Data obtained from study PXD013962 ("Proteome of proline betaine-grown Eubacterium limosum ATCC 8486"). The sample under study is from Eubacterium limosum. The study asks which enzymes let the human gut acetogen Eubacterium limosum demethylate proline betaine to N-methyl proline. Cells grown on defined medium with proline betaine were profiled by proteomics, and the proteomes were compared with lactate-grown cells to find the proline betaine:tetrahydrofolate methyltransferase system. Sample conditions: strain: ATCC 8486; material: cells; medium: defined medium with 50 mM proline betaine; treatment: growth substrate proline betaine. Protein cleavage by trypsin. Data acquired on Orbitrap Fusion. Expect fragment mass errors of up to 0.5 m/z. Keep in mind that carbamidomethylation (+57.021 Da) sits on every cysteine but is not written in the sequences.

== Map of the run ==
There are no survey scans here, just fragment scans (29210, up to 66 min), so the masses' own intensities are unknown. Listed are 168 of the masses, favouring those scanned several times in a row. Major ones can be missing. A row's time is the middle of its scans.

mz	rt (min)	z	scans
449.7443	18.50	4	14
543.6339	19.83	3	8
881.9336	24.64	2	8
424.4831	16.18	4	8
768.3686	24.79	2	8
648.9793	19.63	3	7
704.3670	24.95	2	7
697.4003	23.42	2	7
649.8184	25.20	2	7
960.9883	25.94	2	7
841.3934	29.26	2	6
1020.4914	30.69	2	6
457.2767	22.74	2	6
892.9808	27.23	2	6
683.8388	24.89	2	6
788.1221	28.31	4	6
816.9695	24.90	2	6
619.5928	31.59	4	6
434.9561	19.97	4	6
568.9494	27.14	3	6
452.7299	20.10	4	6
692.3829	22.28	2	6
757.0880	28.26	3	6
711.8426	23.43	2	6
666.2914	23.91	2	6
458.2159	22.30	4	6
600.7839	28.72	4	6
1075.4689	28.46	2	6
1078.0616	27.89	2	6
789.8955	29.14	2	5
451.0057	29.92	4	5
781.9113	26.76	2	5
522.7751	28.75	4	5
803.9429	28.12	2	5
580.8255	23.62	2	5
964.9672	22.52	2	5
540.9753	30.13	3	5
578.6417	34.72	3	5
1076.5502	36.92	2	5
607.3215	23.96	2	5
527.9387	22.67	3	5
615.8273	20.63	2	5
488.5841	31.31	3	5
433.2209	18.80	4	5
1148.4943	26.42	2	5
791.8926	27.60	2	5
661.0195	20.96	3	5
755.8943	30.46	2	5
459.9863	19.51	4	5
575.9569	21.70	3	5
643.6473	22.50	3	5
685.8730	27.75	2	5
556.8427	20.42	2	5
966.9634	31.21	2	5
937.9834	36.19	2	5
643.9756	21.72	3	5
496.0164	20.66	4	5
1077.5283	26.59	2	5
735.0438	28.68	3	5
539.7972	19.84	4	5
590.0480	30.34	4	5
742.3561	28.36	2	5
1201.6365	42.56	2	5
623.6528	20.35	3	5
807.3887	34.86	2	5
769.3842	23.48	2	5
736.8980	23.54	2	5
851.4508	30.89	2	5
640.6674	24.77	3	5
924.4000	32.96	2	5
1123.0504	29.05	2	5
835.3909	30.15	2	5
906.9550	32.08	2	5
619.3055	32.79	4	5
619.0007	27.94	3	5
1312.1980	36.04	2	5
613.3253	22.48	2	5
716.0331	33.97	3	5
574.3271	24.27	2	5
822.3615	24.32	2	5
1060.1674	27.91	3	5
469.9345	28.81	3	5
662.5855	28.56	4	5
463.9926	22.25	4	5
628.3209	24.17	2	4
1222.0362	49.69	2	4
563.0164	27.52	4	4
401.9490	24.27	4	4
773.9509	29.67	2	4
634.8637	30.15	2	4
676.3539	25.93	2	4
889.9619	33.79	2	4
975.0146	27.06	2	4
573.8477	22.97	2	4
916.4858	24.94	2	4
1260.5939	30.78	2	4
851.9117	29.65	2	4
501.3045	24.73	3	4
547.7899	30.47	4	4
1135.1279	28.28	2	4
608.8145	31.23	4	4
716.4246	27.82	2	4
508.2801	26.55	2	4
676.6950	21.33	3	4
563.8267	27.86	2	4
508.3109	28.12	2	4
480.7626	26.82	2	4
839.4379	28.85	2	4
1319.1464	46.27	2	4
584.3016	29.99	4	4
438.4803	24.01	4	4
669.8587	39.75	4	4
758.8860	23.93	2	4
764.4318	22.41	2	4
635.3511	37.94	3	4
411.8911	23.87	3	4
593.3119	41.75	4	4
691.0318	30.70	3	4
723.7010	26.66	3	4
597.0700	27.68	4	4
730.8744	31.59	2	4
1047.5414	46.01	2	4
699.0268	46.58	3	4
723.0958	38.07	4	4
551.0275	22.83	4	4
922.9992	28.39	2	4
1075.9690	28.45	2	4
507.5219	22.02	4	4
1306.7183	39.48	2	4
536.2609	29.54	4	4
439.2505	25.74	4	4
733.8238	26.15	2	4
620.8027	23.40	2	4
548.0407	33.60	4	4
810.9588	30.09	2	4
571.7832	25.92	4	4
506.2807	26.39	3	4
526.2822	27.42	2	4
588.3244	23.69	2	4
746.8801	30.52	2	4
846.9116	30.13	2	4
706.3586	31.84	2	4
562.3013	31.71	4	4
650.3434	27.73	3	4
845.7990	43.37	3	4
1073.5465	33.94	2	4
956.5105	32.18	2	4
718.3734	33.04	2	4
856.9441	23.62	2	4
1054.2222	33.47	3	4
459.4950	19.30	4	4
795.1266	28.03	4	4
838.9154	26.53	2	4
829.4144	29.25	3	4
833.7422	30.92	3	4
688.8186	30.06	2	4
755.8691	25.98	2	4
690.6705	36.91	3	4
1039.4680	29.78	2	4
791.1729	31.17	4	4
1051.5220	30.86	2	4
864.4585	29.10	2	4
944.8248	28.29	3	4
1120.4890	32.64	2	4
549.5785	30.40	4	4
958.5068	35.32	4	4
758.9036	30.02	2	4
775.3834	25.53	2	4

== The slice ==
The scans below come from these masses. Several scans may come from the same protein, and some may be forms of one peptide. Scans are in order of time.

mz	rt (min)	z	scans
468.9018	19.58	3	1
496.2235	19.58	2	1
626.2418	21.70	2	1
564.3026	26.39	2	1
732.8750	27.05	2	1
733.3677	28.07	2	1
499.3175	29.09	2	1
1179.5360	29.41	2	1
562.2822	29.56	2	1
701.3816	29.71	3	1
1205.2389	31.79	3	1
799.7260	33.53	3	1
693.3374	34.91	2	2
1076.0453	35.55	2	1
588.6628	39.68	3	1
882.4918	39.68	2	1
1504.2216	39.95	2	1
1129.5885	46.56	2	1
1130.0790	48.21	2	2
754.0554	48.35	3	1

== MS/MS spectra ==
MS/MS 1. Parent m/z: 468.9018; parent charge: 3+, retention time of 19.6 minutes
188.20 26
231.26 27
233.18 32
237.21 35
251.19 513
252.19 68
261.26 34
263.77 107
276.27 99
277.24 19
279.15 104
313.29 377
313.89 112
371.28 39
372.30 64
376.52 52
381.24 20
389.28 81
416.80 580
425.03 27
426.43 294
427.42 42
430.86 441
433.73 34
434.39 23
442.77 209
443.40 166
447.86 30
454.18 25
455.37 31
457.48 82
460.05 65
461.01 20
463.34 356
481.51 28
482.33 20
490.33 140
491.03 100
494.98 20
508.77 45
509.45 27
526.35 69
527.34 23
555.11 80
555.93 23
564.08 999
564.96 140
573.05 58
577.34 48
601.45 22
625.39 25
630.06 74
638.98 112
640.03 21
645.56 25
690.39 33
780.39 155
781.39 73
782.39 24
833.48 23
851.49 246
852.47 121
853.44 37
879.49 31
Putative IDs: {"DYFKPEVHQGGK": "99%"}
From: Valine--tRNA ligase (valS, A0AAC9QZK5)
Assigned peaks:
188.20 26 n/a
231.26 27 n/a
233.18 32 n/a
237.21 35 n/a
251.19 513 a2
252.19 68 n/a
261.26 34 y3
263.77 107 y5^2
276.27 99 n/a
277.24 19 n/a
279.15 104 b2
313.29 377 y6^2
313.89 112 n/a
371.28 39 y4-H2O
372.30 64 n/a
376.52 52 n/a
381.24 20 n/a
389.28 81 y4
416.80 580 n/a
425.03 27 n/a
426.43 294 y8^2
427.42 42 n/a
430.86 441 y11^3
433.73 34 n/a
434.39 23 n/a
442.77 209 n/a
443.40 166 n/a
447.86 30 n/a
454.18 25 n/a
455.37 31 n/a
457.48 82 n/a
460.05 65 n/a
461.01 20 n/a
463.34 356 precursor-H2O^3
481.51 28 n/a
482.33 20 n/a
490.33 140 y9^2
491.03 100 n/a
494.98 20 n/a
508.77 45 b8^2
509.45 27 n/a
526.35 69 y5
527.34 23 y5 13C
555.11 80 n/a
555.93 23 n/a
564.08 999 y10^2
564.96 140 n/a
573.05 58 n/a
577.34 48 n/a
601.45 22 b10^2
625.39 25 y6
630.06 74 n/a
638.98 112 n/a
640.03 21 n/a
645.56 25 y11^2
690.39 33 n/a
780.39 155 b6
781.39 73 b6 13C
782.39 24 n/a
833.48 23 y8-H2O
851.49 246 y8
852.47 121 y8 13C
853.44 37 n/a
879.49 31 b7

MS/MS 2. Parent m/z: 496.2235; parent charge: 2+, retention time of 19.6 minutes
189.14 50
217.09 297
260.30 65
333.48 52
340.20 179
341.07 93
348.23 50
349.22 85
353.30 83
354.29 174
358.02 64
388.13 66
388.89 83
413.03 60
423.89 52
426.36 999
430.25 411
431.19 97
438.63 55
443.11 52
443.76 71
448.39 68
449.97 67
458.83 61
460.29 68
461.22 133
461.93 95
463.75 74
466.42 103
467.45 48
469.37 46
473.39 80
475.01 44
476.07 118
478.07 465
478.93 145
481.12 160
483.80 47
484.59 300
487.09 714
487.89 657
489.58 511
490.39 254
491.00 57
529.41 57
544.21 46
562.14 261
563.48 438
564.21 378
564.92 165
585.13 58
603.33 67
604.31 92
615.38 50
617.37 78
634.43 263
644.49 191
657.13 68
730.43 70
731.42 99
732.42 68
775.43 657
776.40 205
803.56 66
Putative IDs: {"SEMDVPN[Deamidated]AK": "90%"}
From: Valine--tRNA ligase (valS, A0AAC9QZK5)
Assigned peaks:
189.14 50 a2
217.09 297 b2
260.30 65 n/a
333.48 52 n/a
340.20 179 n/a
341.07 93 n/a
348.23 50 b3
349.22 85 n/a
353.30 83 n/a
354.29 174 n/a
358.02 64 n/a
388.13 66 n/a
388.89 83 n/a
413.03 60 n/a
423.89 52 n/a
426.36 999 n/a
430.25 411 y4
431.19 97 y4 13C
438.63 55 n/a
443.11 52 n/a
443.76 71 n/a
448.39 68 n/a
449.97 67 n/a
458.83 61 n/a
460.29 68 n/a
461.22 133 n/a
461.93 95 n/a
463.75 74 n/a
466.42 103 n/a
467.45 48 n/a
469.37 46 n/a
473.39 80 n/a
475.01 44 n/a
476.07 118 n/a
478.07 465 n/a
478.93 145 n/a
481.12 160 n/a
483.80 47 n/a
484.59 300 n/a
487.09 714 precursor-H2O^2
487.89 657 n/a
489.58 511 n/a
490.39 254 n/a
491.00 57 n/a
529.41 57 y5
544.21 46 b5-H2O
562.14 261 b5
563.48 438 n/a
564.21 378 n/a
564.92 165 n/a
585.13 58 n/a
603.33 67 n/a
604.31 92 n/a
615.38 50 n/a
617.37 78 n/a
634.43 263 n/a
644.49 191 y6
657.13 68 n/a
730.43 70 n/a
731.42 99 n/a
732.42 68 n/a
775.43 657 y7
776.40 205 y7 13C
803.56 66 n/a

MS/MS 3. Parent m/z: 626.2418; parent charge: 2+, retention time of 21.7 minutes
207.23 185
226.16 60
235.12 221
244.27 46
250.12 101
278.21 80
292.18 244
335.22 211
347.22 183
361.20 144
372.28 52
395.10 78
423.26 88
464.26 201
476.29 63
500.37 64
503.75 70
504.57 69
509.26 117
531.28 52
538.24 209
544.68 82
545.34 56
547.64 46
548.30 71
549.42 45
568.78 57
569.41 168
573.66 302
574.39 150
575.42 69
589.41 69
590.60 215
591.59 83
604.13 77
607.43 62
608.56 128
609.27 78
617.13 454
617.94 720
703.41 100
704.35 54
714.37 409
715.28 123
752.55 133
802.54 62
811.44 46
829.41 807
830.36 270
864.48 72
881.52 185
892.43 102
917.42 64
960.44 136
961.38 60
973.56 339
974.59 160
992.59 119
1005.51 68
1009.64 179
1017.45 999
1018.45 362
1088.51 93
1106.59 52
Putative IDs: {"YAGMDSYECR": "99%"}
From: Valine--tRNA ligase (valS, A0AAC9QZK5)
Assigned peaks:
207.23 185 a2
226.16 60 n/a
235.12 221 b2
244.27 46 n/a
250.12 101 n/a
278.21 80 n/a
292.18 244 b3
335.22 211 y2
347.22 183 n/a
361.20 144 n/a
372.28 52 n/a
395.10 78 n/a
423.26 88 b4
464.26 201 y3
476.29 63 n/a
500.37 64 n/a
503.75 70 n/a
504.57 69 n/a
509.26 117 y8^2
531.28 52 n/a
538.24 209 b5
544.68 82 y9^2
545.34 56 n/a
547.64 46 n/a
548.30 71 n/a
549.42 45 n/a
568.78 57 n/a
569.41 168 n/a
573.66 302 n/a
574.39 150 n/a
575.42 69 n/a
589.41 69 n/a
590.60 215 n/a
591.59 83 n/a
604.13 77 n/a
607.43 62 b6-H2O
608.56 128 n/a
609.27 78 y4-H2O
617.13 454 precursor-H2O^2
617.94 720 n/a
703.41 100 n/a
704.35 54 n/a
714.37 409 y5
715.28 123 y5 13C
752.55 133 n/a
802.54 62 n/a
811.44 46 y6-H2O
829.41 807 y6
830.36 270 y6 13C
864.48 72 n/a
881.52 185 n/a
892.43 102 n/a
917.42 64 b8
960.44 136 y7
961.38 60 y7 13C
973.56 339 n/a
974.59 160 n/a
992.59 119 n/a
1005.51 68 n/a
1009.64 179 n/a
1017.45 999 y8
1018.45 362 y8 13C
1088.51 93 y9
1106.59 52 n/a

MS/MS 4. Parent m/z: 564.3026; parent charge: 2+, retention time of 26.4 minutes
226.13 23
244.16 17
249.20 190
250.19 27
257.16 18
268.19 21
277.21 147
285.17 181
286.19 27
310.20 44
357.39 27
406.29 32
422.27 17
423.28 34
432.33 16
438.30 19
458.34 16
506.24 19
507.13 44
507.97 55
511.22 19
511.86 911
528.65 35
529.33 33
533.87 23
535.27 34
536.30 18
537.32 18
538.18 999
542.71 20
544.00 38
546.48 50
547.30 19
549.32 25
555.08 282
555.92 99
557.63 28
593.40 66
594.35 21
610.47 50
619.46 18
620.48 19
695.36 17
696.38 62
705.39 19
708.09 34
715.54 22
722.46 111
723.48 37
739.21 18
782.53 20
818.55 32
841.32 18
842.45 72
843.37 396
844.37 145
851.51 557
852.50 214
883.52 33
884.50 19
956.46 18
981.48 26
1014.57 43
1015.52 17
Putative IDs: {"LYEEGLIYK": "99%"}
From: Valine--tRNA ligase (valS, A0AAC9QZK5)
Assigned peaks:
226.13 23 n/a
244.16 17 n/a
249.20 190 a2
250.19 27 n/a
257.16 18 n/a
268.19 21 n/a
277.21 147 b2
285.17 181 n/a
286.19 27 n/a
310.20 44 y2
357.39 27 n/a
406.29 32 n/a
422.27 17 n/a
423.28 34 y3
432.33 16 n/a
438.30 19 n/a
458.34 16 n/a
506.24 19 n/a
507.13 44 n/a
507.97 55 y8^2
511.22 19 n/a
511.86 911 n/a
528.65 35 n/a
529.33 33 n/a
533.87 23 n/a
535.27 34 b4
536.30 18 n/a
537.32 18 n/a
538.18 999 n/a
542.71 20 n/a
544.00 38 n/a
546.48 50 n/a
547.30 19 n/a
549.32 25 n/a
555.08 282 precursor-H2O^2
555.92 99 n/a
557.63 28 n/a
593.40 66 y5
594.35 21 y5 13C
610.47 50 n/a
619.46 18 n/a
620.48 19 n/a
695.36 17 n/a
696.38 62 n/a
705.39 19 n/a
708.09 34 n/a
715.54 22 n/a
722.46 111 y6
723.48 37 y6 13C
739.21 18 n/a
782.53 20 n/a
818.55 32 b7
841.32 18 n/a
842.45 72 n/a
843.37 396 n/a
844.37 145 n/a
851.51 557 y7
852.50 214 y7 13C
883.52 33 n/a
884.50 19 n/a
956.46 18 n/a
981.48 26 b8
1014.57 43 y8
1015.52 17 y8 13C

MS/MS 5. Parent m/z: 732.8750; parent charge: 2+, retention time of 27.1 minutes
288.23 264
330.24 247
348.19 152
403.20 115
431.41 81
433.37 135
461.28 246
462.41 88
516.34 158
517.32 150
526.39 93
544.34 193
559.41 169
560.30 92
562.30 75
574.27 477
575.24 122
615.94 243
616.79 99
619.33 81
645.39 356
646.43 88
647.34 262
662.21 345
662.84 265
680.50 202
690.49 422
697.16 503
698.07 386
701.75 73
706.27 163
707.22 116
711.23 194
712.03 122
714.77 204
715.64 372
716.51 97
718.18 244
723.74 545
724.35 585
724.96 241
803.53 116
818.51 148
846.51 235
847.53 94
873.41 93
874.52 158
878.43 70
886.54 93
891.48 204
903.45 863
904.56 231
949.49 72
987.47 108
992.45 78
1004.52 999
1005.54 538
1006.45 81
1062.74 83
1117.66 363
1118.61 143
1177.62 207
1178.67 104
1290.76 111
Putative IDs: {"FSIITGNSAGNDIR": "99%"}
From: Valine--tRNA ligase (valS, A0AAC9QZK5)
Assigned peaks:
288.23 264 y2
330.24 247 b3-H2O
348.19 152 b3
403.20 115 y3
431.41 81 n/a
433.37 135 a4
461.28 246 b4
462.41 88 b4 13C
516.34 158 n/a
517.32 150 y4
526.39 93 n/a
544.34 193 b5-H2O
559.41 169 y11^2
560.30 92 n/a
562.30 75 b5
574.27 477 y5
575.24 122 y5 13C
615.94 243 y12^2
616.79 99 n/a
619.33 81 b6
645.39 356 y6
646.43 88 y6 13C
647.34 262 n/a
662.21 345 n/a
662.84 265 n/a
680.50 202 n/a
690.49 422 n/a
697.16 503 n/a
698.07 386 n/a
701.75 73 n/a
706.27 163 n/a
707.22 116 n/a
711.23 194 n/a
712.03 122 n/a
714.77 204 n/a
715.64 372 n/a
716.51 97 n/a
718.18 244 n/a
723.74 545 n/a
724.35 585 precursor-H2O^2
724.96 241 n/a
803.53 116 b8-NH3
818.51 148 n/a
846.51 235 y8
847.53 94 y8 13C
873.41 93 b9-H2O
874.52 158 b9-NH3
878.43 70 n/a
886.54 93 n/a
891.48 204 b9
903.45 863 y9
904.56 231 y9 13C
949.49 72 n/a
987.47 108 y10-NH3
992.45 78 n/a
1004.52 999 y10
1005.54 538 y10 13C
1006.45 81 n/a
1062.74 83 n/a
1117.66 363 y11
1118.61 143 y11 13C
1177.62 207 b12
1178.67 104 b12 13C
1290.76 111 b13

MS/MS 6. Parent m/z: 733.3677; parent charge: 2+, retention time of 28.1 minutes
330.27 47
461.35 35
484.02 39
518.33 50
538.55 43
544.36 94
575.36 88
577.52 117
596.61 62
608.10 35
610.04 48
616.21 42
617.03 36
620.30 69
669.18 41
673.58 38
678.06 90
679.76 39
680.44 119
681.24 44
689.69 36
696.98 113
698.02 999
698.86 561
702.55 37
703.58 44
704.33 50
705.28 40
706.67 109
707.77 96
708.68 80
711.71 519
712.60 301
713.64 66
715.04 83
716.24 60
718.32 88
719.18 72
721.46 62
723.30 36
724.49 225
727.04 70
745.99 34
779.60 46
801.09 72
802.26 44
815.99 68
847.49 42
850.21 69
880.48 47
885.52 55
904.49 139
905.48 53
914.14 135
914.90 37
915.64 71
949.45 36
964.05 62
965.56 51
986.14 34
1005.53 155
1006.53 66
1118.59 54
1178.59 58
Putative IDs: {"FSIITGNSAGN[Deamidated]DIR": "80%"}
From: Valine--tRNA ligase (valS, A0AAC9QZK5), if the peptide is right
Assigned peaks:
330.27 47 b3-H2O
461.35 35 b4
484.02 39 n/a
518.33 50 y4
538.55 43 n/a
544.36 94 b5-H2O
575.36 88 y5
577.52 117 n/a
596.61 62 n/a
608.10 35 n/a
610.04 48 n/a
616.21 42 n/a
617.03 36 n/a
620.30 69 n/a
669.18 41 n/a
673.58 38 n/a
678.06 90 n/a
679.76 39 n/a
680.44 119 n/a
681.24 44 n/a
689.69 36 n/a
696.98 113 n/a
698.02 999 n/a
698.86 561 n/a
702.55 37 n/a
703.58 44 n/a
704.33 50 n/a
705.28 40 n/a
706.67 109 n/a
707.77 96 n/a
708.68 80 n/a
711.71 519 n/a
712.60 301 n/a
713.64 66 n/a
715.04 83 n/a
716.24 60 n/a
718.32 88 n/a
719.18 72 n/a
721.46 62 n/a
723.30 36 n/a
724.49 225 precursor-H2O^2
727.04 70 n/a
745.99 34 n/a
779.60 46 n/a
801.09 72 n/a
802.26 44 n/a
815.99 68 n/a
847.49 42 y8
850.21 69 n/a
880.48 47 n/a
885.52 55 n/a
904.49 139 y9
905.48 53 y9 13C
914.14 135 n/a
914.90 37 n/a
915.64 71 n/a
949.45 36 n/a
964.05 62 n/a
965.56 51 n/a
986.14 34 n/a
1005.53 155 y10
1006.53 66 y10 13C
1118.59 54 y11
1178.59 58 b12

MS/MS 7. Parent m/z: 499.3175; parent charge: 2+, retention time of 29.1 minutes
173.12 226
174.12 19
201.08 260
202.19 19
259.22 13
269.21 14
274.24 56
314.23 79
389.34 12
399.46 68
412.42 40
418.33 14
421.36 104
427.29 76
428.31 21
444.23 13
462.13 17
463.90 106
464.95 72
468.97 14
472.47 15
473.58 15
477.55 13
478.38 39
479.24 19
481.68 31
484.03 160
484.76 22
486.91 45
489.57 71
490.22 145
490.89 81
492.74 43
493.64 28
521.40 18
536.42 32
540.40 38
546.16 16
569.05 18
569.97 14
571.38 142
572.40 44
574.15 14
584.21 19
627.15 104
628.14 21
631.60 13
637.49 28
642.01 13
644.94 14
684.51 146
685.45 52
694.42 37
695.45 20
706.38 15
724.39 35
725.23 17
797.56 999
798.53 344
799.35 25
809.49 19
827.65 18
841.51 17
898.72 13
Putative IDs: {"TVILPLVDK": "90%"}
From: Valine--tRNA ligase (valS, A0AAC9QZK5)
Assigned peaks:
173.12 226 a2
174.12 19 n/a
201.08 260 b2
202.19 19 n/a
259.22 13 n/a
269.21 14 n/a
274.24 56 n/a
314.23 79 b3
389.34 12 n/a
399.46 68 n/a
412.42 40 n/a
418.33 14 n/a
421.36 104 n/a
427.29 76 b4
428.31 21 b4 13C
444.23 13 n/a
462.13 17 n/a
463.90 106 n/a
464.95 72 n/a
468.97 14 n/a
472.47 15 n/a
473.58 15 n/a
477.55 13 n/a
478.38 39 n/a
479.24 19 n/a
481.68 31 n/a
484.03 160 n/a
484.76 22 n/a
486.91 45 n/a
489.57 71 n/a
490.22 145 precursor-H2O^2
490.89 81 n/a
492.74 43 n/a
493.64 28 n/a
521.40 18 n/a
536.42 32 n/a
540.40 38 n/a
546.16 16 n/a
569.05 18 n/a
569.97 14 n/a
571.38 142 y5
572.40 44 y5 13C
574.15 14 n/a
584.21 19 n/a
627.15 104 n/a
628.14 21 n/a
631.60 13 n/a
637.49 28 b6
642.01 13 n/a
644.94 14 n/a
684.51 146 y6
685.45 52 y6 13C
694.42 37 n/a
695.45 20 n/a
706.38 15 n/a
724.39 35 n/a
725.23 17 n/a
797.56 999 y7
798.53 344 y7 13C
799.35 25 n/a
809.49 19 n/a
827.65 18 n/a
841.51 17 n/a
898.72 13 n/a

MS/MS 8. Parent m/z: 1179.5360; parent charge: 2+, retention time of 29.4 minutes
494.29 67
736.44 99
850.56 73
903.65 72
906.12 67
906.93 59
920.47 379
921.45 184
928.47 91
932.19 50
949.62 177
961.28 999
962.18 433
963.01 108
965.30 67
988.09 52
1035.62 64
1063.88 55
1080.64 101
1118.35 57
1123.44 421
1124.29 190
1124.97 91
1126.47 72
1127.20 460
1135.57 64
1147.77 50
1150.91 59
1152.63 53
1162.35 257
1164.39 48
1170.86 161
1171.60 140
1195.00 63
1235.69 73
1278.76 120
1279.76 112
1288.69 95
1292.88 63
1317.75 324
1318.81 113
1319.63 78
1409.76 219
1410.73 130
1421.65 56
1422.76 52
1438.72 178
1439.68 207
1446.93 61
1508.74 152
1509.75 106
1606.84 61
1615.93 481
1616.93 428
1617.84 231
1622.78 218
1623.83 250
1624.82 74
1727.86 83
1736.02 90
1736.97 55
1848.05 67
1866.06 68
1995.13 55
Putative IDs: {"HNLEEINVMNEDGTMNELAGK": "99%"}
From: Valine--tRNA ligase (valS, A0AAC9QZK5)
Assigned peaks:
494.29 67 b4
736.44 99 b6
850.56 73 b7
903.65 72 y9-NH3
906.12 67 n/a
906.93 59 n/a
920.47 379 y9
921.45 184 y9 13C
928.47 91 n/a
932.19 50 n/a
949.62 177 b8
961.28 999 n/a
962.18 433 n/a
963.01 108 n/a
965.30 67 n/a
988.09 52 n/a
1035.62 64 y10
1063.88 55 n/a
1080.64 101 b9
1118.35 57 n/a
1123.44 421 n/a
1124.29 190 n/a
1124.97 91 n/a
1126.47 72 n/a
1127.20 460 n/a
1135.57 64 n/a
1147.77 50 y11-NH3
1150.91 59 n/a
1152.63 53 n/a
1162.35 257 n/a
1164.39 48 n/a
1170.86 161 precursor-H2O^2
1171.60 140 n/a
1195.00 63 n/a
1235.69 73 n/a
1278.76 120 y12
1279.76 112 y12 13C
1288.69 95 n/a
1292.88 63 n/a
1317.75 324 n/a
1318.81 113 n/a
1319.63 78 n/a
1409.76 219 y13
1410.73 130 y13 13C
1421.65 56 b12-NH3
1422.76 52 b12-NH3 13C
1438.72 178 b12
1439.68 207 n/a
1446.93 61 n/a
1508.74 152 y14
1509.75 106 y14 13C
1606.84 61 n/a
1615.93 481 n/a
1616.93 428 n/a
1617.84 231 n/a
1622.78 218 y15
1623.83 250 y15 13C
1624.82 74 n/a
1727.86 83 b15
1736.02 90 y16
1736.97 55 y16 13C
1848.05 67 y17-NH3
1866.06 68 n/a
1995.13 55 n/a

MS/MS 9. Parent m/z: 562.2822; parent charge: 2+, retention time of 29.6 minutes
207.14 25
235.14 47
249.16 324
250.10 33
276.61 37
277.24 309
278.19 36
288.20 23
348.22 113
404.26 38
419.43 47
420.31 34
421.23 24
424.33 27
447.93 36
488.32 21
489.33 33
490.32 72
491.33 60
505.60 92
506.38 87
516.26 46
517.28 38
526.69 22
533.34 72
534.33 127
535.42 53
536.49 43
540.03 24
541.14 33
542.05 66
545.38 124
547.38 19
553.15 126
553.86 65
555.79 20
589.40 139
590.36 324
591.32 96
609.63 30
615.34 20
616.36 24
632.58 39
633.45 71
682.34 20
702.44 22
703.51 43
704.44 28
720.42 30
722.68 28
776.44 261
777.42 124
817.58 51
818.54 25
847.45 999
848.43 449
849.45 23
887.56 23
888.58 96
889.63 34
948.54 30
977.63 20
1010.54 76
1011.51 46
Putative IDs: {"IYAWWQEK": "99%"}
From: Valine--tRNA ligase (valS, A0AAC9QZK5)
Assigned peaks:
207.14 25 n/a
235.14 47 n/a
249.16 324 a2
250.10 33 n/a
276.61 37 n/a
277.24 309 b2
278.19 36 n/a
288.20 23 n/a
348.22 113 b3
404.26 38 y3
419.43 47 n/a
420.31 34 n/a
421.23 24 n/a
424.33 27 n/a
447.93 36 n/a
488.32 21 n/a
489.33 33 n/a
490.32 72 n/a
491.33 60 n/a
505.60 92 y7^2
506.38 87 n/a
516.26 46 b4-H2O
517.28 38 n/a
526.69 22 n/a
533.34 72 n/a
534.33 127 b4
535.42 53 b4 13C
536.49 43 n/a
540.03 24 n/a
541.14 33 n/a
542.05 66 n/a
545.38 124 n/a
547.38 19 n/a
553.15 126 precursor-H2O^2
553.86 65 n/a
555.79 20 n/a
589.40 139 n/a
590.36 324 y4
591.32 96 y4 13C
609.63 30 n/a
615.34 20 n/a
616.36 24 n/a
632.58 39 n/a
633.45 71 n/a
682.34 20 n/a
702.44 22 b5-H2O
703.51 43 n/a
704.44 28 n/a
720.42 30 b5
722.68 28 n/a
776.44 261 y5
777.42 124 y5 13C
817.58 51 n/a
818.54 25 n/a
847.45 999 y6
848.43 449 n/a
849.45 23 n/a
887.56 23 n/a
888.58 96 n/a
889.63 34 n/a
948.54 30 n/a
977.63 20 b7
1010.54 76 y7
1011.51 46 y7 13C

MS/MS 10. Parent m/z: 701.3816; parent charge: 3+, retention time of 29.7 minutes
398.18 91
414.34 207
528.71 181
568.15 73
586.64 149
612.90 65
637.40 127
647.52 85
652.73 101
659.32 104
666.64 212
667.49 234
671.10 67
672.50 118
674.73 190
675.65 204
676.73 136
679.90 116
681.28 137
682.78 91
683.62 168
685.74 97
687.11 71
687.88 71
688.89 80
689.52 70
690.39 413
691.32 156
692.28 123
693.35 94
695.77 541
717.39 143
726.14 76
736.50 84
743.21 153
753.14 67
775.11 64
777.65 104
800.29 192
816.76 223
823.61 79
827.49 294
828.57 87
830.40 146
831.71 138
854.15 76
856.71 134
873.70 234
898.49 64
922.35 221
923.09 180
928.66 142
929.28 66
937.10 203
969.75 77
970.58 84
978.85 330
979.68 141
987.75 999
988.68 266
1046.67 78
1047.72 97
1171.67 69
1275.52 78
Putative IDs: {"KTQLFVITDSAAHGELMLK": "99%"}
From: Valine--tRNA ligase (valS, A0AAC9QZK5)
Assigned peaks:
398.18 91 n/a
414.34 207 y7^2
528.71 181 y10^2
568.15 73 n/a
586.64 149 y11^2
612.90 65 n/a
637.40 127 n/a
647.52 85 n/a
652.73 101 n/a
659.32 104 n/a
666.64 212 n/a
667.49 234 n/a
671.10 67 n/a
672.50 118 n/a
674.73 190 n/a
675.65 204 n/a
676.73 136 n/a
679.90 116 n/a
681.28 137 n/a
682.78 91 n/a
683.62 168 n/a
685.74 97 n/a
687.11 71 n/a
687.88 71 n/a
688.89 80 n/a
689.52 70 a6
690.39 413 y6
691.32 156 y6 13C
692.28 123 n/a
693.35 94 n/a
695.77 541 precursor-H2O^3
717.39 143 b6
726.14 76 n/a
736.50 84 n/a
743.21 153 y14^2
753.14 67 n/a
775.11 64 n/a
777.65 104 n/a
800.29 192 b15^2
816.76 223 y15^2
823.61 79 n/a
827.49 294 y7
828.57 87 y7 13C
830.40 146 b7
831.71 138 n/a
854.15 76 n/a
856.71 134 b16^2
873.70 234 n/a
898.49 64 y8
922.35 221 b17^2
923.09 180 n/a
928.66 142 n/a
929.28 66 n/a
937.10 203 y17^2
969.75 77 n/a
970.58 84 n/a
978.85 330 b18^2
979.68 141 n/a
987.75 999 y18^2
988.68 266 n/a
1046.67 78 b9
1047.72 97 n/a
1171.67 69 y11
1275.52 78 b12

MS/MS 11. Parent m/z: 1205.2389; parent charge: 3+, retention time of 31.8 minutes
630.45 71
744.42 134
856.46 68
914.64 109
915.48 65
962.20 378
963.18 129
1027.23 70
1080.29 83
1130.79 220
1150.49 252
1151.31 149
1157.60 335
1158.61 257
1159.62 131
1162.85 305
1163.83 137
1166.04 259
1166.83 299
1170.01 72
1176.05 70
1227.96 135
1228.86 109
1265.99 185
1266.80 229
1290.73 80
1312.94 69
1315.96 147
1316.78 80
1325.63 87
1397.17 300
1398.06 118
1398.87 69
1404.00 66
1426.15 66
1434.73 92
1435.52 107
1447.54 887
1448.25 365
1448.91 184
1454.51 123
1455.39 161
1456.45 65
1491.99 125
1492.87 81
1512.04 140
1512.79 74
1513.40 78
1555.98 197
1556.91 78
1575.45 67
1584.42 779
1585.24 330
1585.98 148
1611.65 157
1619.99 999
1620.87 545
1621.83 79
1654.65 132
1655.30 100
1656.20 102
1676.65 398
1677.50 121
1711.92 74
Putative IDs: {"YPIAGSDDYVTVATTRPETMLGDSGVAVN[Deamidated]PNDER with an M+2 precursor": "65%"}
From: Valine--tRNA ligase (valS, A0AAC9QZK5), if the peptide is right
Assigned peaks:
630.45 71 y5
744.42 134 n/a
856.46 68 n/a
914.64 109 n/a
915.48 65 n/a
962.20 378 n/a
963.18 129 n/a
1027.23 70 n/a
1080.29 83 y20^2 or y31^3
1130.79 220 y21^2
1150.49 252 y33^3
1151.31 149 n/a
1157.60 335 n/a
1158.61 257 n/a
1159.62 131 n/a
1162.85 305 n/a
1163.83 137 n/a
1166.04 259 y22^2
1166.83 299 n/a
1170.01 72 b22^2
1176.05 70 n/a
1227.96 135 b23^2
1228.86 109 n/a
1265.99 185 y24^2
1266.80 229 n/a
1290.73 80 b25-H2O^2
1312.94 69 n/a
1315.96 147 y25^2
1316.78 80 n/a
1325.63 87 n/a
1397.17 300 y26^2
1398.06 118 n/a
1398.87 69 n/a
1404.00 66 n/a
1426.15 66 n/a
1434.73 92 n/a
1435.52 107 b14-H2O
1447.54 887 n/a
1448.25 365 n/a
1448.91 184 n/a
1454.51 123 y27^2
1455.39 161 n/a
1456.45 65 n/a
1491.99 125 b29^2
1492.87 81 n/a
1512.04 140 y28^2
1512.79 74 n/a
1513.40 78 n/a
1555.98 197 y29^2
1556.91 78 n/a
1575.45 67 y30-H2O^2
1584.42 779 y30^2
1585.24 330 n/a
1585.98 148 n/a
1611.65 157 n/a
1619.99 999 y31^2
1620.87 545 n/a
1621.83 79 n/a
1654.65 132 b32^2
1655.30 100 n/a
1656.20 102 n/a
1676.65 398 y32^2
1677.50 121 n/a
1711.92 74 n/a

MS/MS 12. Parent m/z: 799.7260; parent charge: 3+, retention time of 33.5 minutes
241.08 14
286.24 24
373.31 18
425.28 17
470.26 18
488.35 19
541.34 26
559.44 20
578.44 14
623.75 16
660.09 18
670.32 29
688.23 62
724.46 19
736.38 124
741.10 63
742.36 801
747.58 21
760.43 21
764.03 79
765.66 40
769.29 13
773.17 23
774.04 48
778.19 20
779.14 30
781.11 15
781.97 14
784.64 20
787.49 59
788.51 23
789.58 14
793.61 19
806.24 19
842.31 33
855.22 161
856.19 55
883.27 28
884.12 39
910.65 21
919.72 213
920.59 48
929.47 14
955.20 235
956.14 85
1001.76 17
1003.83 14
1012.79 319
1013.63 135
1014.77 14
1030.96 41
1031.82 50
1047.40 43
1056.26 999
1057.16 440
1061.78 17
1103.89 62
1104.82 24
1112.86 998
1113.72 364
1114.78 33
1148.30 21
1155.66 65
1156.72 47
Putative IDs: {"TALSDAEVEYAEQAGHLWHIR with an M+1 precursor": "99%"}
From: Valine--tRNA ligase (valS, A0AAC9QZK5)
Assigned peaks:
241.08 14 n/a
286.24 24 b3
373.31 18 n/a
425.28 17 n/a
470.26 18 n/a
488.35 19 n/a
541.34 26 b6-H2O
559.44 20 n/a
578.44 14 n/a
623.75 16 n/a
660.09 18 n/a
670.32 29 b7-H2O
688.23 62 b7
724.46 19 n/a
736.38 124 y19-H2O^3 or y19-NH3^3
741.10 63 y12^2
742.36 801 y19^3
747.58 21 n/a
760.43 21 n/a
764.03 79 n/a
765.66 40 n/a
769.29 13 n/a
773.17 23 n/a
774.04 48 n/a
778.19 20 n/a
779.14 30 n/a
781.11 15 n/a
781.97 14 n/a
784.64 20 n/a
787.49 59 b8
788.51 23 b8 13C
789.58 14 n/a
793.61 19 n/a
806.24 19 n/a
842.31 33 n/a
855.22 161 y14^2
856.19 55 n/a
883.27 28 n/a
884.12 39 n/a
910.65 21 n/a
919.72 213 y15^2
920.59 48 n/a
929.47 14 n/a
955.20 235 y16^2
956.14 85 n/a
1001.76 17 n/a
1003.83 14 n/a
1012.79 319 y17^2
1013.63 135 n/a
1014.77 14 n/a
1030.96 41 n/a
1031.82 50 n/a
1047.40 43 n/a
1056.26 999 y18^2
1057.16 440 n/a
1061.78 17 n/a
1103.89 62 n/a
1104.82 24 n/a
1112.86 998 y19^2
1113.72 364 n/a
1114.78 33 n/a
1148.30 21 y20^2
1155.66 65 n/a
1156.72 47 n/a

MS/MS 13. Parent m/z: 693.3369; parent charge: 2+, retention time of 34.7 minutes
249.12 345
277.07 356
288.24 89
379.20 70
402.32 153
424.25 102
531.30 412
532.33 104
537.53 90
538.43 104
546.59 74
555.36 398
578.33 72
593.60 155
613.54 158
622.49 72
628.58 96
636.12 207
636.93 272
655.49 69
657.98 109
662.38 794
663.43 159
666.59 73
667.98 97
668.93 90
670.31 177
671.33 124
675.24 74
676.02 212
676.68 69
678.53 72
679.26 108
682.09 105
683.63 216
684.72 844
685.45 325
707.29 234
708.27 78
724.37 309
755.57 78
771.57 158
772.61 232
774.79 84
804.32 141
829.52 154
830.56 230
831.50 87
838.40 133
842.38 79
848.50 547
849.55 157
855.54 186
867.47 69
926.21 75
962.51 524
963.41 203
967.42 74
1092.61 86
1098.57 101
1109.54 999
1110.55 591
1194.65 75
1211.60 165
Putative IDs: {"IYFNWMENIR": "99%"}
From: Valine--tRNA ligase (valS, A0AAC9QZK5)
Assigned peaks:
249.12 345 a2
277.07 356 b2
288.24 89 y2
379.20 70 n/a
402.32 153 y3
424.25 102 b3
531.30 412 y4
532.33 104 y4 13C
537.53 90 n/a
538.43 104 b4
546.59 74 n/a
555.36 398 y8^2
578.33 72 n/a
593.60 155 n/a
613.54 158 n/a
622.49 72 n/a
628.58 96 n/a
636.12 207 n/a
636.93 272 y9^2
655.49 69 n/a
657.98 109 n/a
662.38 794 y5
663.43 159 y5 13C
666.59 73 n/a
667.98 97 n/a
668.93 90 n/a
670.31 177 n/a
671.33 124 n/a
675.24 74 n/a
676.02 212 n/a
676.68 69 n/a
678.53 72 n/a
679.26 108 n/a
682.09 105 n/a
683.63 216 n/a
684.72 844 precursor-H2O^2
685.45 325 n/a
707.29 234 b5-NH3
708.27 78 b5-NH3 13C
724.37 309 b5
755.57 78 n/a
771.57 158 n/a
772.61 232 n/a
774.79 84 n/a
804.32 141 n/a
829.52 154 n/a
830.56 230 n/a
831.50 87 n/a
838.40 133 b6-NH3
842.38 79 n/a
848.50 547 y6
849.55 157 y6 13C
855.54 186 b6
867.47 69 n/a
926.21 75 n/a
962.51 524 y7
963.41 203 y7 13C
967.42 74 b7-NH3
1092.61 86 n/a
1098.57 101 b8
1109.54 999 y8
1110.55 591 y8 13C
1194.65 75 b9-NH3
1211.60 165 b9

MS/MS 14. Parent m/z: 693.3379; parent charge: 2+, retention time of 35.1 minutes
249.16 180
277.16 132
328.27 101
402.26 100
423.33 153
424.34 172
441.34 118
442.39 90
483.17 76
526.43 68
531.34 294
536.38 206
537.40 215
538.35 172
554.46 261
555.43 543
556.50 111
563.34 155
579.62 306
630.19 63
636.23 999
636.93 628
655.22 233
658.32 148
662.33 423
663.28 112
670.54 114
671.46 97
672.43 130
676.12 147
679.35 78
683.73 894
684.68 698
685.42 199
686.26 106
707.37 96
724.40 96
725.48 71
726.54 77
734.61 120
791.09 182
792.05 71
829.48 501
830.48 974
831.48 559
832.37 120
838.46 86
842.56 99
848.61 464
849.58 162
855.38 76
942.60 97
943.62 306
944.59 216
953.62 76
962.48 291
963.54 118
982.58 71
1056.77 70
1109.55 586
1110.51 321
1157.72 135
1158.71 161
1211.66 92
The same precursor as scan 13 and at about the same time. Shared peaks include scan 13's y3, y4, y5, y6, y7, y8, y8^2 and y9^2.
Putative IDs: {"IYFNWMENIR": "99%"}
From: Valine--tRNA ligase (valS, A0AAC9QZK5)
Assigned peaks:
249.16 180 a2
277.16 132 b2
328.27 101 n/a
402.26 100 y3
423.33 153 n/a
424.34 172 b3
441.34 118 n/a
442.39 90 n/a
483.17 76 n/a
526.43 68 n/a
531.34 294 y4
536.38 206 n/a
537.40 215 n/a
538.35 172 n/a
554.46 261 n/a
555.43 543 y8^2
556.50 111 n/a
563.34 155 n/a
579.62 306 n/a
630.19 63 n/a
636.23 999 n/a
636.93 628 y9^2
655.22 233 n/a
658.32 148 n/a
662.33 423 y5
663.28 112 y5 13C
670.54 114 n/a
671.46 97 n/a
672.43 130 n/a
676.12 147 n/a
679.35 78 n/a
683.73 894 n/a
684.68 698 n/a
685.42 199 n/a
686.26 106 n/a
707.37 96 b5-NH3
724.40 96 b5
725.48 71 n/a
726.54 77 n/a
734.61 120 n/a
791.09 182 n/a
792.05 71 n/a
829.48 501 n/a
830.48 974 n/a
831.48 559 n/a
832.37 120 n/a
838.46 86 b6-NH3
842.56 99 n/a
848.61 464 y6
849.58 162 y6 13C
855.38 76 b6
942.60 97 n/a
943.62 306 n/a
944.59 216 n/a
953.62 76 n/a
962.48 291 y7
963.54 118 y7 13C
982.58 71 n/a
1056.77 70 n/a
1109.55 586 y8
1110.51 321 y8 13C
1157.72 135 n/a
1158.71 161 n/a
1211.66 92 b9

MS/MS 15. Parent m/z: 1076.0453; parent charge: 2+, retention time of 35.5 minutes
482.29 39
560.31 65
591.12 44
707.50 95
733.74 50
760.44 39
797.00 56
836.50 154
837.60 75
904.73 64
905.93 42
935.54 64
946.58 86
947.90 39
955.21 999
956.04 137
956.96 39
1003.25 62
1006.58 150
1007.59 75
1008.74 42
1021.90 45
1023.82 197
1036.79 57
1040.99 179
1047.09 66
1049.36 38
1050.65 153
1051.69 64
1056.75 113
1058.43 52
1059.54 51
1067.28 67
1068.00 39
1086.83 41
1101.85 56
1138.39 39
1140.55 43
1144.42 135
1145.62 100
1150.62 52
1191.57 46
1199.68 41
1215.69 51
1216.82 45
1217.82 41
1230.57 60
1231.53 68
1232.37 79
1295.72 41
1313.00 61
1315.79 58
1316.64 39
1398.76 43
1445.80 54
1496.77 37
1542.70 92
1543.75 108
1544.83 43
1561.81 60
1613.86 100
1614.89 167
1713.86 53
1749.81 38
Putative IDs: {"EIPVVADDYVDVEFGTGVVK": "99%"}
From: Valine--tRNA ligase (valS, A0AAC9QZK5)
Assigned peaks:
482.29 39 n/a
560.31 65 y6
591.12 44 n/a
707.50 95 y7
733.74 50 n/a
760.44 39 n/a
797.00 56 n/a
836.50 154 y8
837.60 75 y8 13C
904.73 64 n/a
905.93 42 n/a
935.54 64 y9
946.58 86 n/a
947.90 39 n/a
955.21 999 y18^2
956.04 137 n/a
956.96 39 n/a
1003.25 62 n/a
1006.58 150 n/a
1007.59 75 n/a
1008.74 42 n/a
1021.90 45 n/a
1023.82 197 n/a
1036.79 57 n/a
1040.99 179 n/a
1047.09 66 n/a
1049.36 38 n/a
1050.65 153 y10
1051.69 64 y10 13C
1056.75 113 n/a
1058.43 52 n/a
1059.54 51 n/a
1067.28 67 precursor-H2O^2
1068.00 39 n/a
1086.83 41 n/a
1101.85 56 n/a
1138.39 39 n/a
1140.55 43 n/a
1144.42 135 n/a
1145.62 100 n/a
1150.62 52 n/a
1191.57 46 n/a
1199.68 41 n/a
1215.69 51 n/a
1216.82 45 n/a
1217.82 41 n/a
1230.57 60 n/a
1231.53 68 n/a
1232.37 79 n/a
1295.72 41 y12-NH3
1313.00 61 n/a
1315.79 58 b12
1316.64 39 b12 13C
1398.76 43 n/a
1445.80 54 n/a
1496.77 37 n/a
1542.70 92 y14
1543.75 108 y14 13C
1544.83 43 n/a
1561.81 60 n/a
1613.86 100 y15
1614.89 167 n/a
1713.86 53 n/a
1749.81 38 b16

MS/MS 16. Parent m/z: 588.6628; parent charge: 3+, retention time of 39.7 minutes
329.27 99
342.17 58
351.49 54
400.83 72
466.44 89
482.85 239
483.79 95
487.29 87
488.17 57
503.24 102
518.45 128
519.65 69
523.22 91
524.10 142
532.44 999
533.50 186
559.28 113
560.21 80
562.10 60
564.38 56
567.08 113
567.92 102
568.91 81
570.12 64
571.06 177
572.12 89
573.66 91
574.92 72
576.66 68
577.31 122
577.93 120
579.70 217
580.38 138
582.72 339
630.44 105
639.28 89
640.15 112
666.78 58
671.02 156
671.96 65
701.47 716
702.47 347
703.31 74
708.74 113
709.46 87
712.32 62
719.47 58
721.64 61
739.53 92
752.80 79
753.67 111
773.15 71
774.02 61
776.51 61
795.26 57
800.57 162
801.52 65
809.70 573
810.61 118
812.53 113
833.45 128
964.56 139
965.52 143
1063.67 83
Putative IDs: {"AAAQYTLNMVLTNILK": "99%"}
From: Valine--tRNA ligase (valS, A0AAC9QZK5)
Assigned peaks:
329.27 99 n/a
342.17 58 b4
351.49 54 n/a
400.83 72 y7^2
466.44 89 y8^2
482.85 239 b9^2
483.79 95 n/a
487.29 87 y4 or b5-H2O
488.17 57 n/a
503.24 102 n/a
518.45 128 n/a
519.65 69 n/a
523.22 91 y9^2 or b10-H2O^2
524.10 142 n/a
532.44 999 b10^2
533.50 186 n/a
559.28 113 n/a
560.21 80 n/a
562.10 60 n/a
564.38 56 n/a
567.08 113 n/a
567.92 102 n/a
568.91 81 n/a
570.12 64 n/a
571.06 177 n/a
572.12 89 n/a
573.66 91 n/a
574.92 72 n/a
576.66 68 n/a
577.31 122 n/a
577.93 120 n/a
579.70 217 n/a
580.38 138 n/a
582.72 339 precursor-H2O^3
630.44 105 y11^2 or b12-H2O^2
639.28 89 b12^2
640.15 112 n/a
666.78 58 n/a
671.02 156 n/a
671.96 65 n/a
701.47 716 y6
702.47 347 y6 13C
703.31 74 n/a
708.74 113 n/a
709.46 87 n/a
712.32 62 n/a
719.47 58 b7
721.64 61 n/a
739.53 92 n/a
752.80 79 n/a
753.67 111 n/a
773.15 71 n/a
774.02 61 n/a
776.51 61 n/a
795.26 57 n/a
800.57 162 y7
801.52 65 y7 13C
809.70 573 b15^2
810.61 118 n/a
812.53 113 n/a
833.45 128 b8
964.56 139 b9
965.52 143 n/a
1063.67 83 b10

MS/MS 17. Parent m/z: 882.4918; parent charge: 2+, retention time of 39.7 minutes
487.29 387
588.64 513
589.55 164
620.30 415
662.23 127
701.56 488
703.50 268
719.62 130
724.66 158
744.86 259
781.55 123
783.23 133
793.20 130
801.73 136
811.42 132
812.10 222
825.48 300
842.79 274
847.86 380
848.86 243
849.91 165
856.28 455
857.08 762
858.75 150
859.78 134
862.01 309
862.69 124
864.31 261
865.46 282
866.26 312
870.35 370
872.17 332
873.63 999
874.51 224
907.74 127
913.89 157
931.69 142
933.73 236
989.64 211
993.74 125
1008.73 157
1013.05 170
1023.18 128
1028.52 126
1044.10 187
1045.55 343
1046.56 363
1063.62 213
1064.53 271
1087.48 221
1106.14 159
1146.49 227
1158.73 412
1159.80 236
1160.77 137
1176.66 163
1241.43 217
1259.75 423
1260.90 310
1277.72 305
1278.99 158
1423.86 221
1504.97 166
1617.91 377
Putative IDs: {"AAAQYTLNMVLTNILK": "99%"}
From: Valine--tRNA ligase (valS, A0AAC9QZK5)
Assigned peaks:
487.29 387 y4 or b5-H2O
588.64 513 n/a
589.55 164 n/a
620.30 415 n/a
662.23 127 n/a
701.56 488 y6
703.50 268 n/a
719.62 130 n/a
724.66 158 n/a
744.86 259 n/a
781.55 123 n/a
783.23 133 n/a
793.20 130 n/a
801.73 136 n/a
811.42 132 y14^2
812.10 222 n/a
825.48 300 n/a
842.79 274 n/a
847.86 380 n/a
848.86 243 n/a
849.91 165 n/a
856.28 455 n/a
857.08 762 n/a
858.75 150 n/a
859.78 134 n/a
862.01 309 n/a
862.69 124 n/a
864.31 261 n/a
865.46 282 n/a
866.26 312 n/a
870.35 370 n/a
872.17 332 n/a
873.63 999 precursor-H2O^2
874.51 224 n/a
907.74 127 n/a
913.89 157 n/a
931.69 142 y8
933.73 236 n/a
989.64 211 n/a
993.74 125 n/a
1008.73 157 n/a
1013.05 170 n/a
1023.18 128 n/a
1028.52 126 n/a
1044.10 187 n/a
1045.55 343 y9
1046.56 363 b10-NH3
1063.62 213 b10
1064.53 271 n/a
1087.48 221 n/a
1106.14 159 n/a
1146.49 227 n/a
1158.73 412 y10
1159.80 236 y10 13C
1160.77 137 n/a
1176.66 163 b11
1241.43 217 n/a
1259.75 423 y11
1260.90 310 y11 13C
1277.72 305 b12
1278.99 158 n/a
1423.86 221 n/a
1504.97 166 n/a
1617.91 377 b15

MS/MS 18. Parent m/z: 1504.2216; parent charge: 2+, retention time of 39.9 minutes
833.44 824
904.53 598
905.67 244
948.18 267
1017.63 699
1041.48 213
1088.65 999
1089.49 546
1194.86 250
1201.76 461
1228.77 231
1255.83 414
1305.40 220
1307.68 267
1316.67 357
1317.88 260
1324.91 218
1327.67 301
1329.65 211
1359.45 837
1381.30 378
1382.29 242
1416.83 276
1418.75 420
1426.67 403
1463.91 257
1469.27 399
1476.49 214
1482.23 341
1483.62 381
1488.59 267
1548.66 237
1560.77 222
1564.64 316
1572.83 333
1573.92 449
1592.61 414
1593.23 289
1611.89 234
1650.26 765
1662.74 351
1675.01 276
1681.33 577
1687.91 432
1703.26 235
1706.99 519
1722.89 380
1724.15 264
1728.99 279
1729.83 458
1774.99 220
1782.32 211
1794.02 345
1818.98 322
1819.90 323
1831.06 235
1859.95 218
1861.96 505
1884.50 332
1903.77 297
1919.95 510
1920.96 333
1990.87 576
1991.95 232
Putative IDs: {"FVLMNLDENIMDQQDIALANLENTDK": "90%"}
From: Valine--tRNA ligase (valS, A0AAC9QZK5)
Assigned peaks:
833.44 824 y7 or b7
904.53 598 y8
905.67 244 y8 13C
948.18 267 n/a
1017.63 699 y9
1041.48 213 n/a
1088.65 999 y10
1089.49 546 y10 13C
1194.86 250 n/a
1201.76 461 y11
1228.77 231 n/a
1255.83 414 n/a
1305.40 220 n/a
1307.68 267 n/a
1316.67 357 y12
1317.88 260 n/a
1324.91 218 y23^2
1327.67 301 n/a
1329.65 211 n/a
1359.45 837 n/a
1381.30 378 y24^2
1382.29 242 n/a
1416.83 276 n/a
1418.75 420 n/a
1426.67 403 n/a
1463.91 257 n/a
1469.27 399 n/a
1476.49 214 n/a
1482.23 341 n/a
1483.62 381 n/a
1488.59 267 n/a
1548.66 237 n/a
1560.77 222 n/a
1564.64 316 n/a
1572.83 333 y14
1573.92 449 n/a
1592.61 414 n/a
1593.23 289 n/a
1611.89 234 n/a
1650.26 765 n/a
1662.74 351 n/a
1675.01 276 n/a
1681.33 577 n/a
1687.91 432 y15
1703.26 235 n/a
1706.99 519 n/a
1722.89 380 n/a
1724.15 264 n/a
1728.99 279 n/a
1729.83 458 n/a
1774.99 220 n/a
1782.32 211 n/a
1794.02 345 n/a
1818.98 322 y16
1819.90 323 y16 13C
1831.06 235 n/a
1859.95 218 n/a
1861.96 505 n/a
1884.50 332 n/a
1903.77 297 n/a
1919.95 510 b16
1920.96 333 b16 13C
1990.87 576 b17
1991.95 232 b17 13C

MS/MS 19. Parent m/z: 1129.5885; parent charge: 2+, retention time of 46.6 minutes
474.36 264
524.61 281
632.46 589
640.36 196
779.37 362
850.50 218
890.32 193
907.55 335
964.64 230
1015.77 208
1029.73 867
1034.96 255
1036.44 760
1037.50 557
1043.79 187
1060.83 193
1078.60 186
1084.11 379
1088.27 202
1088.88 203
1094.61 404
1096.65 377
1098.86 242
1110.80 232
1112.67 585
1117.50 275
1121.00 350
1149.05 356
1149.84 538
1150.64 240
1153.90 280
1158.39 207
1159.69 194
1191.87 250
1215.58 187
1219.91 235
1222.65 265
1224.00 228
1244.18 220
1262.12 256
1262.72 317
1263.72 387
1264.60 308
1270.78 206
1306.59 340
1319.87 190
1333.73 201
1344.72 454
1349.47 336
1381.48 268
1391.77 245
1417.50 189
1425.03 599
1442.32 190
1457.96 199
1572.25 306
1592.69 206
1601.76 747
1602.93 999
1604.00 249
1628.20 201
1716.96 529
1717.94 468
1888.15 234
Putative IDs: {"SLGNGIDPLEIIEQFSADALR": "99%"}
From: Valine--tRNA ligase (valS, A0AAC9QZK5)
Assigned peaks:
474.36 264 y4
524.61 281 n/a
632.46 589 y6
640.36 196 b7-NH3
779.37 362 y7
850.50 218 b9-NH3
890.32 193 n/a
907.55 335 y8
964.64 230 n/a
1015.77 208 n/a
1029.73 867 y19^2
1034.96 255 n/a
1036.44 760 y9
1037.50 557 y9 13C
1043.79 187 n/a
1060.83 193 n/a
1078.60 186 n/a
1084.11 379 n/a
1088.27 202 n/a
1088.88 203 n/a
1094.61 404 n/a
1096.65 377 n/a
1098.86 242 n/a
1110.80 232 n/a
1112.67 585 n/a
1117.50 275 n/a
1121.00 350 precursor-H2O^2
1149.05 356 n/a
1149.84 538 y10
1150.64 240 y10 13C
1153.90 280 n/a
1158.39 207 n/a
1159.69 194 n/a
1191.87 250 n/a
1215.58 187 n/a
1219.91 235 n/a
1222.65 265 b12
1224.00 228 n/a
1244.18 220 n/a
1262.12 256 n/a
1262.72 317 y11
1263.72 387 n/a
1264.60 308 n/a
1270.78 206 n/a
1306.59 340 n/a
1319.87 190 n/a
1333.73 201 b13-H2O
1344.72 454 n/a
1349.47 336 n/a
1381.48 268 n/a
1391.77 245 y12
1417.50 189 n/a
1425.03 599 n/a
1442.32 190 n/a
1457.96 199 n/a
1572.25 306 n/a
1592.69 206 n/a
1601.76 747 y14
1602.93 999 n/a
1604.00 249 n/a
1628.20 201 n/a
1716.96 529 y15
1717.94 468 y15 13C
1888.15 234 n/a

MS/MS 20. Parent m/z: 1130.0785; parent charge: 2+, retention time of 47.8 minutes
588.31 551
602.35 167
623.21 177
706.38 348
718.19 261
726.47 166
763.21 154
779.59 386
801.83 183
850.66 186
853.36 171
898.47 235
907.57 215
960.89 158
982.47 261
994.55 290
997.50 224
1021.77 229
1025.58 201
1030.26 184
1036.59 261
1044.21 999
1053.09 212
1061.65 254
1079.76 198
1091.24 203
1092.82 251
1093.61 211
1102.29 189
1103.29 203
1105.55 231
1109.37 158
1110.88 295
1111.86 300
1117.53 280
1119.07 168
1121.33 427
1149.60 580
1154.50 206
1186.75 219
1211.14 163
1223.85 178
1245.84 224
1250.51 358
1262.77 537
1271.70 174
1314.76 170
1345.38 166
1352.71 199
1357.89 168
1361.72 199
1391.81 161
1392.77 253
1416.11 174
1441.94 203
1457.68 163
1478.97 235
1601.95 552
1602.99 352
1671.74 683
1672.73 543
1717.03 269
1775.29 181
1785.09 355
Against scan 19, the neutral mass is about 0.98 Da heavier. Recurring here: that scan's y7, y8, y9, y10, y11, y12, y14 and y15.
Putative IDs: {"SLGN[Deamidated]GIDPLEIIEQFSADALR": "80%"}
From: Valine--tRNA ligase (valS, A0AAC9QZK5), if the peptide is right
Assigned peaks:
588.31 551 n/a
602.35 167 n/a
623.21 177 n/a
706.38 348 n/a
718.19 261 n/a
726.47 166 n/a
763.21 154 n/a
779.59 386 y7
801.83 183 y14^2
850.66 186 n/a
853.36 171 n/a
898.47 235 n/a
907.57 215 y8
960.89 158 n/a
982.47 261 n/a
994.55 290 n/a
997.50 224 b10
1021.77 229 n/a
1025.58 201 n/a
1030.26 184 y19^2
1036.59 261 y9
1044.21 999 n/a
1053.09 212 n/a
1061.65 254 n/a
1079.76 198 n/a
1091.24 203 n/a
1092.82 251 n/a
1093.61 211 n/a
1102.29 189 n/a
1103.29 203 n/a
1105.55 231 n/a
1109.37 158 n/a
1110.88 295 n/a
1111.86 300 n/a
1117.53 280 n/a
1119.07 168 n/a
1121.33 427 precursor-H2O^2
1149.60 580 y10
1154.50 206 n/a
1186.75 219 n/a
1211.14 163 n/a
1223.85 178 b12
1245.84 224 n/a
1250.51 358 n/a
1262.77 537 y11
1271.70 174 n/a
1314.76 170 n/a
1345.38 166 n/a
1352.71 199 b13
1357.89 168 n/a
1361.72 199 n/a
1391.81 161 y12
1392.77 253 n/a
1416.11 174 n/a
1441.94 203 n/a
1457.68 163 n/a
1478.97 235 n/a
1601.95 552 y14
1602.99 352 y14 13C
1671.74 683 n/a
1672.73 543 n/a
1717.03 269 y15
1775.29 181 n/a
1785.09 355 n/a

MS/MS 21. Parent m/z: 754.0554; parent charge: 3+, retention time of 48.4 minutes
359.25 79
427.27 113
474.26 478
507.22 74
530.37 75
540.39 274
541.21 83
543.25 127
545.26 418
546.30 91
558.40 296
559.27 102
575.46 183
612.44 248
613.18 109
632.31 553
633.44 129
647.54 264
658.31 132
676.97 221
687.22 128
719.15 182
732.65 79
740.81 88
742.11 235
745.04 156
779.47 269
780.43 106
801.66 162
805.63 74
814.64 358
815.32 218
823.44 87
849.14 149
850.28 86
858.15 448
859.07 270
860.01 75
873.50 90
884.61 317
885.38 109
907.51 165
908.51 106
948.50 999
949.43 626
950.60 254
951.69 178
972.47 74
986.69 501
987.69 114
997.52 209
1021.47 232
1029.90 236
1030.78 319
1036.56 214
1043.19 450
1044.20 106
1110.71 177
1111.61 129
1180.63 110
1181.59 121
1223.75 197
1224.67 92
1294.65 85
Putative IDs: {"SLGN[Deamidated]GIDPLEIIEQFSADALR with an M+1 precursor": "90%"}
From: Valine--tRNA ligase (valS, A0AAC9QZK5)
Assigned peaks:
359.25 79 y3
427.27 113 n/a
474.26 478 y4
507.22 74 n/a
530.37 75 n/a
540.39 274 n/a
541.21 83 n/a
543.25 127 b6
545.26 418 y5
546.30 91 y5 13C
558.40 296 n/a
559.27 102 n/a
575.46 183 y10^2
612.44 248 b12^2
613.18 109 n/a
632.31 553 y6
633.44 129 y6 13C
647.54 264 n/a
658.31 132 b7
676.97 221 b13^2
687.22 128 n/a
719.15 182 n/a
732.65 79 n/a
740.81 88 b14^2
742.11 235 n/a
745.04 156 n/a
779.47 269 y7
780.43 106 y7 13C
801.66 162 y14^2
805.63 74 b15-H2O^2
814.64 358 b15^2
815.32 218 n/a
823.44 87 n/a
849.14 149 b16-H2O^2
850.28 86 n/a
858.15 448 b16^2
859.07 270 n/a
860.01 75 n/a
873.50 90 n/a
884.61 317 b17-H2O^2
885.38 109 n/a
907.51 165 y8
908.51 106 y8 13C
948.50 999 n/a
949.43 626 n/a
950.60 254 n/a
951.69 178 n/a
972.47 74 n/a
986.69 501 b19^2
987.69 114 n/a
997.52 209 b10
1021.47 232 n/a
1029.90 236 y19^2
1030.78 319 n/a
1036.56 214 y9
1043.19 450 b20^2
1044.20 106 n/a
1110.71 177 b11
1111.61 129 b11 13C
1180.63 110 n/a
1181.59 121 n/a
1223.75 197 b12
1224.67 92 b12 13C
1294.65 85 n/a

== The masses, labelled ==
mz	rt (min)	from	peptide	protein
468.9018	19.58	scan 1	DYFKPEVHQGGK	valS
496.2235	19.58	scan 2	SEMDVPN[Deamidated]AK	valS
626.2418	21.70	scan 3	YAGMDSYECR	valS
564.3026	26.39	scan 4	LYEEGLIYK	valS
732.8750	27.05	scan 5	FSIITGNSAGNDIR	valS
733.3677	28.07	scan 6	FSIITGNSAGN[Deamidated]DIR (uncertain)	valS, if the peptide is right
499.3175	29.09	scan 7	TVILPLVDK	valS
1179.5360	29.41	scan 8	HNLEEINVMNEDGTMNELAGK	valS
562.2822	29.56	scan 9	IYAWWQEK	valS
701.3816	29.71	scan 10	KTQLFVITDSAAHGELMLK	valS
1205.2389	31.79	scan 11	YPIAGSDDYVTVATTRPETMLGDSGVAVN[Deamidated]PNDER with an M+2 precursor (uncertain)	valS, if the peptide is right
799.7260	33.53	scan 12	TALSDAEVEYAEQAGHLWHIR with an M+1 precursor	valS
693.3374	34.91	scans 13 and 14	IYFNWMENIR	valS
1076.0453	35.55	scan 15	EIPVVADDYVDVEFGTGVVK	valS
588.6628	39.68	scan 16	AAAQYTLNMVLTNILK	valS
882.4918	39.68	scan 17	AAAQYTLNMVLTNILK	valS
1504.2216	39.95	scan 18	FVLMNLDENIMDQQDIALANLENTDK	valS
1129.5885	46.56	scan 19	SLGNGIDPLEIIEQFSADALR	valS
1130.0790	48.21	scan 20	SLGN[Deamidated]GIDPLEIIEQFSADALR (uncertain)	valS, if the peptide is right
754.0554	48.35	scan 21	SLGN[Deamidated]GIDPLEIIEQFSADALR with an M+1 precursor	valS

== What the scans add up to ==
- Scans 1, 2, 3, 4, 5, 7, 8, 9, 10, 12, 13, 14, 15, 16, 17, 18, 19 and 21: 15 peptides of Valine--tRNA ligase (valS, A0AAC9QZK5). These scans cover residues 14-33, 160-168, 181-201, 243-271, 287-317, 388-397, 526-560, 582-607, 665-680 and 740-767 of its 878 residues. Scans 6, 11 and 20 may belong here too.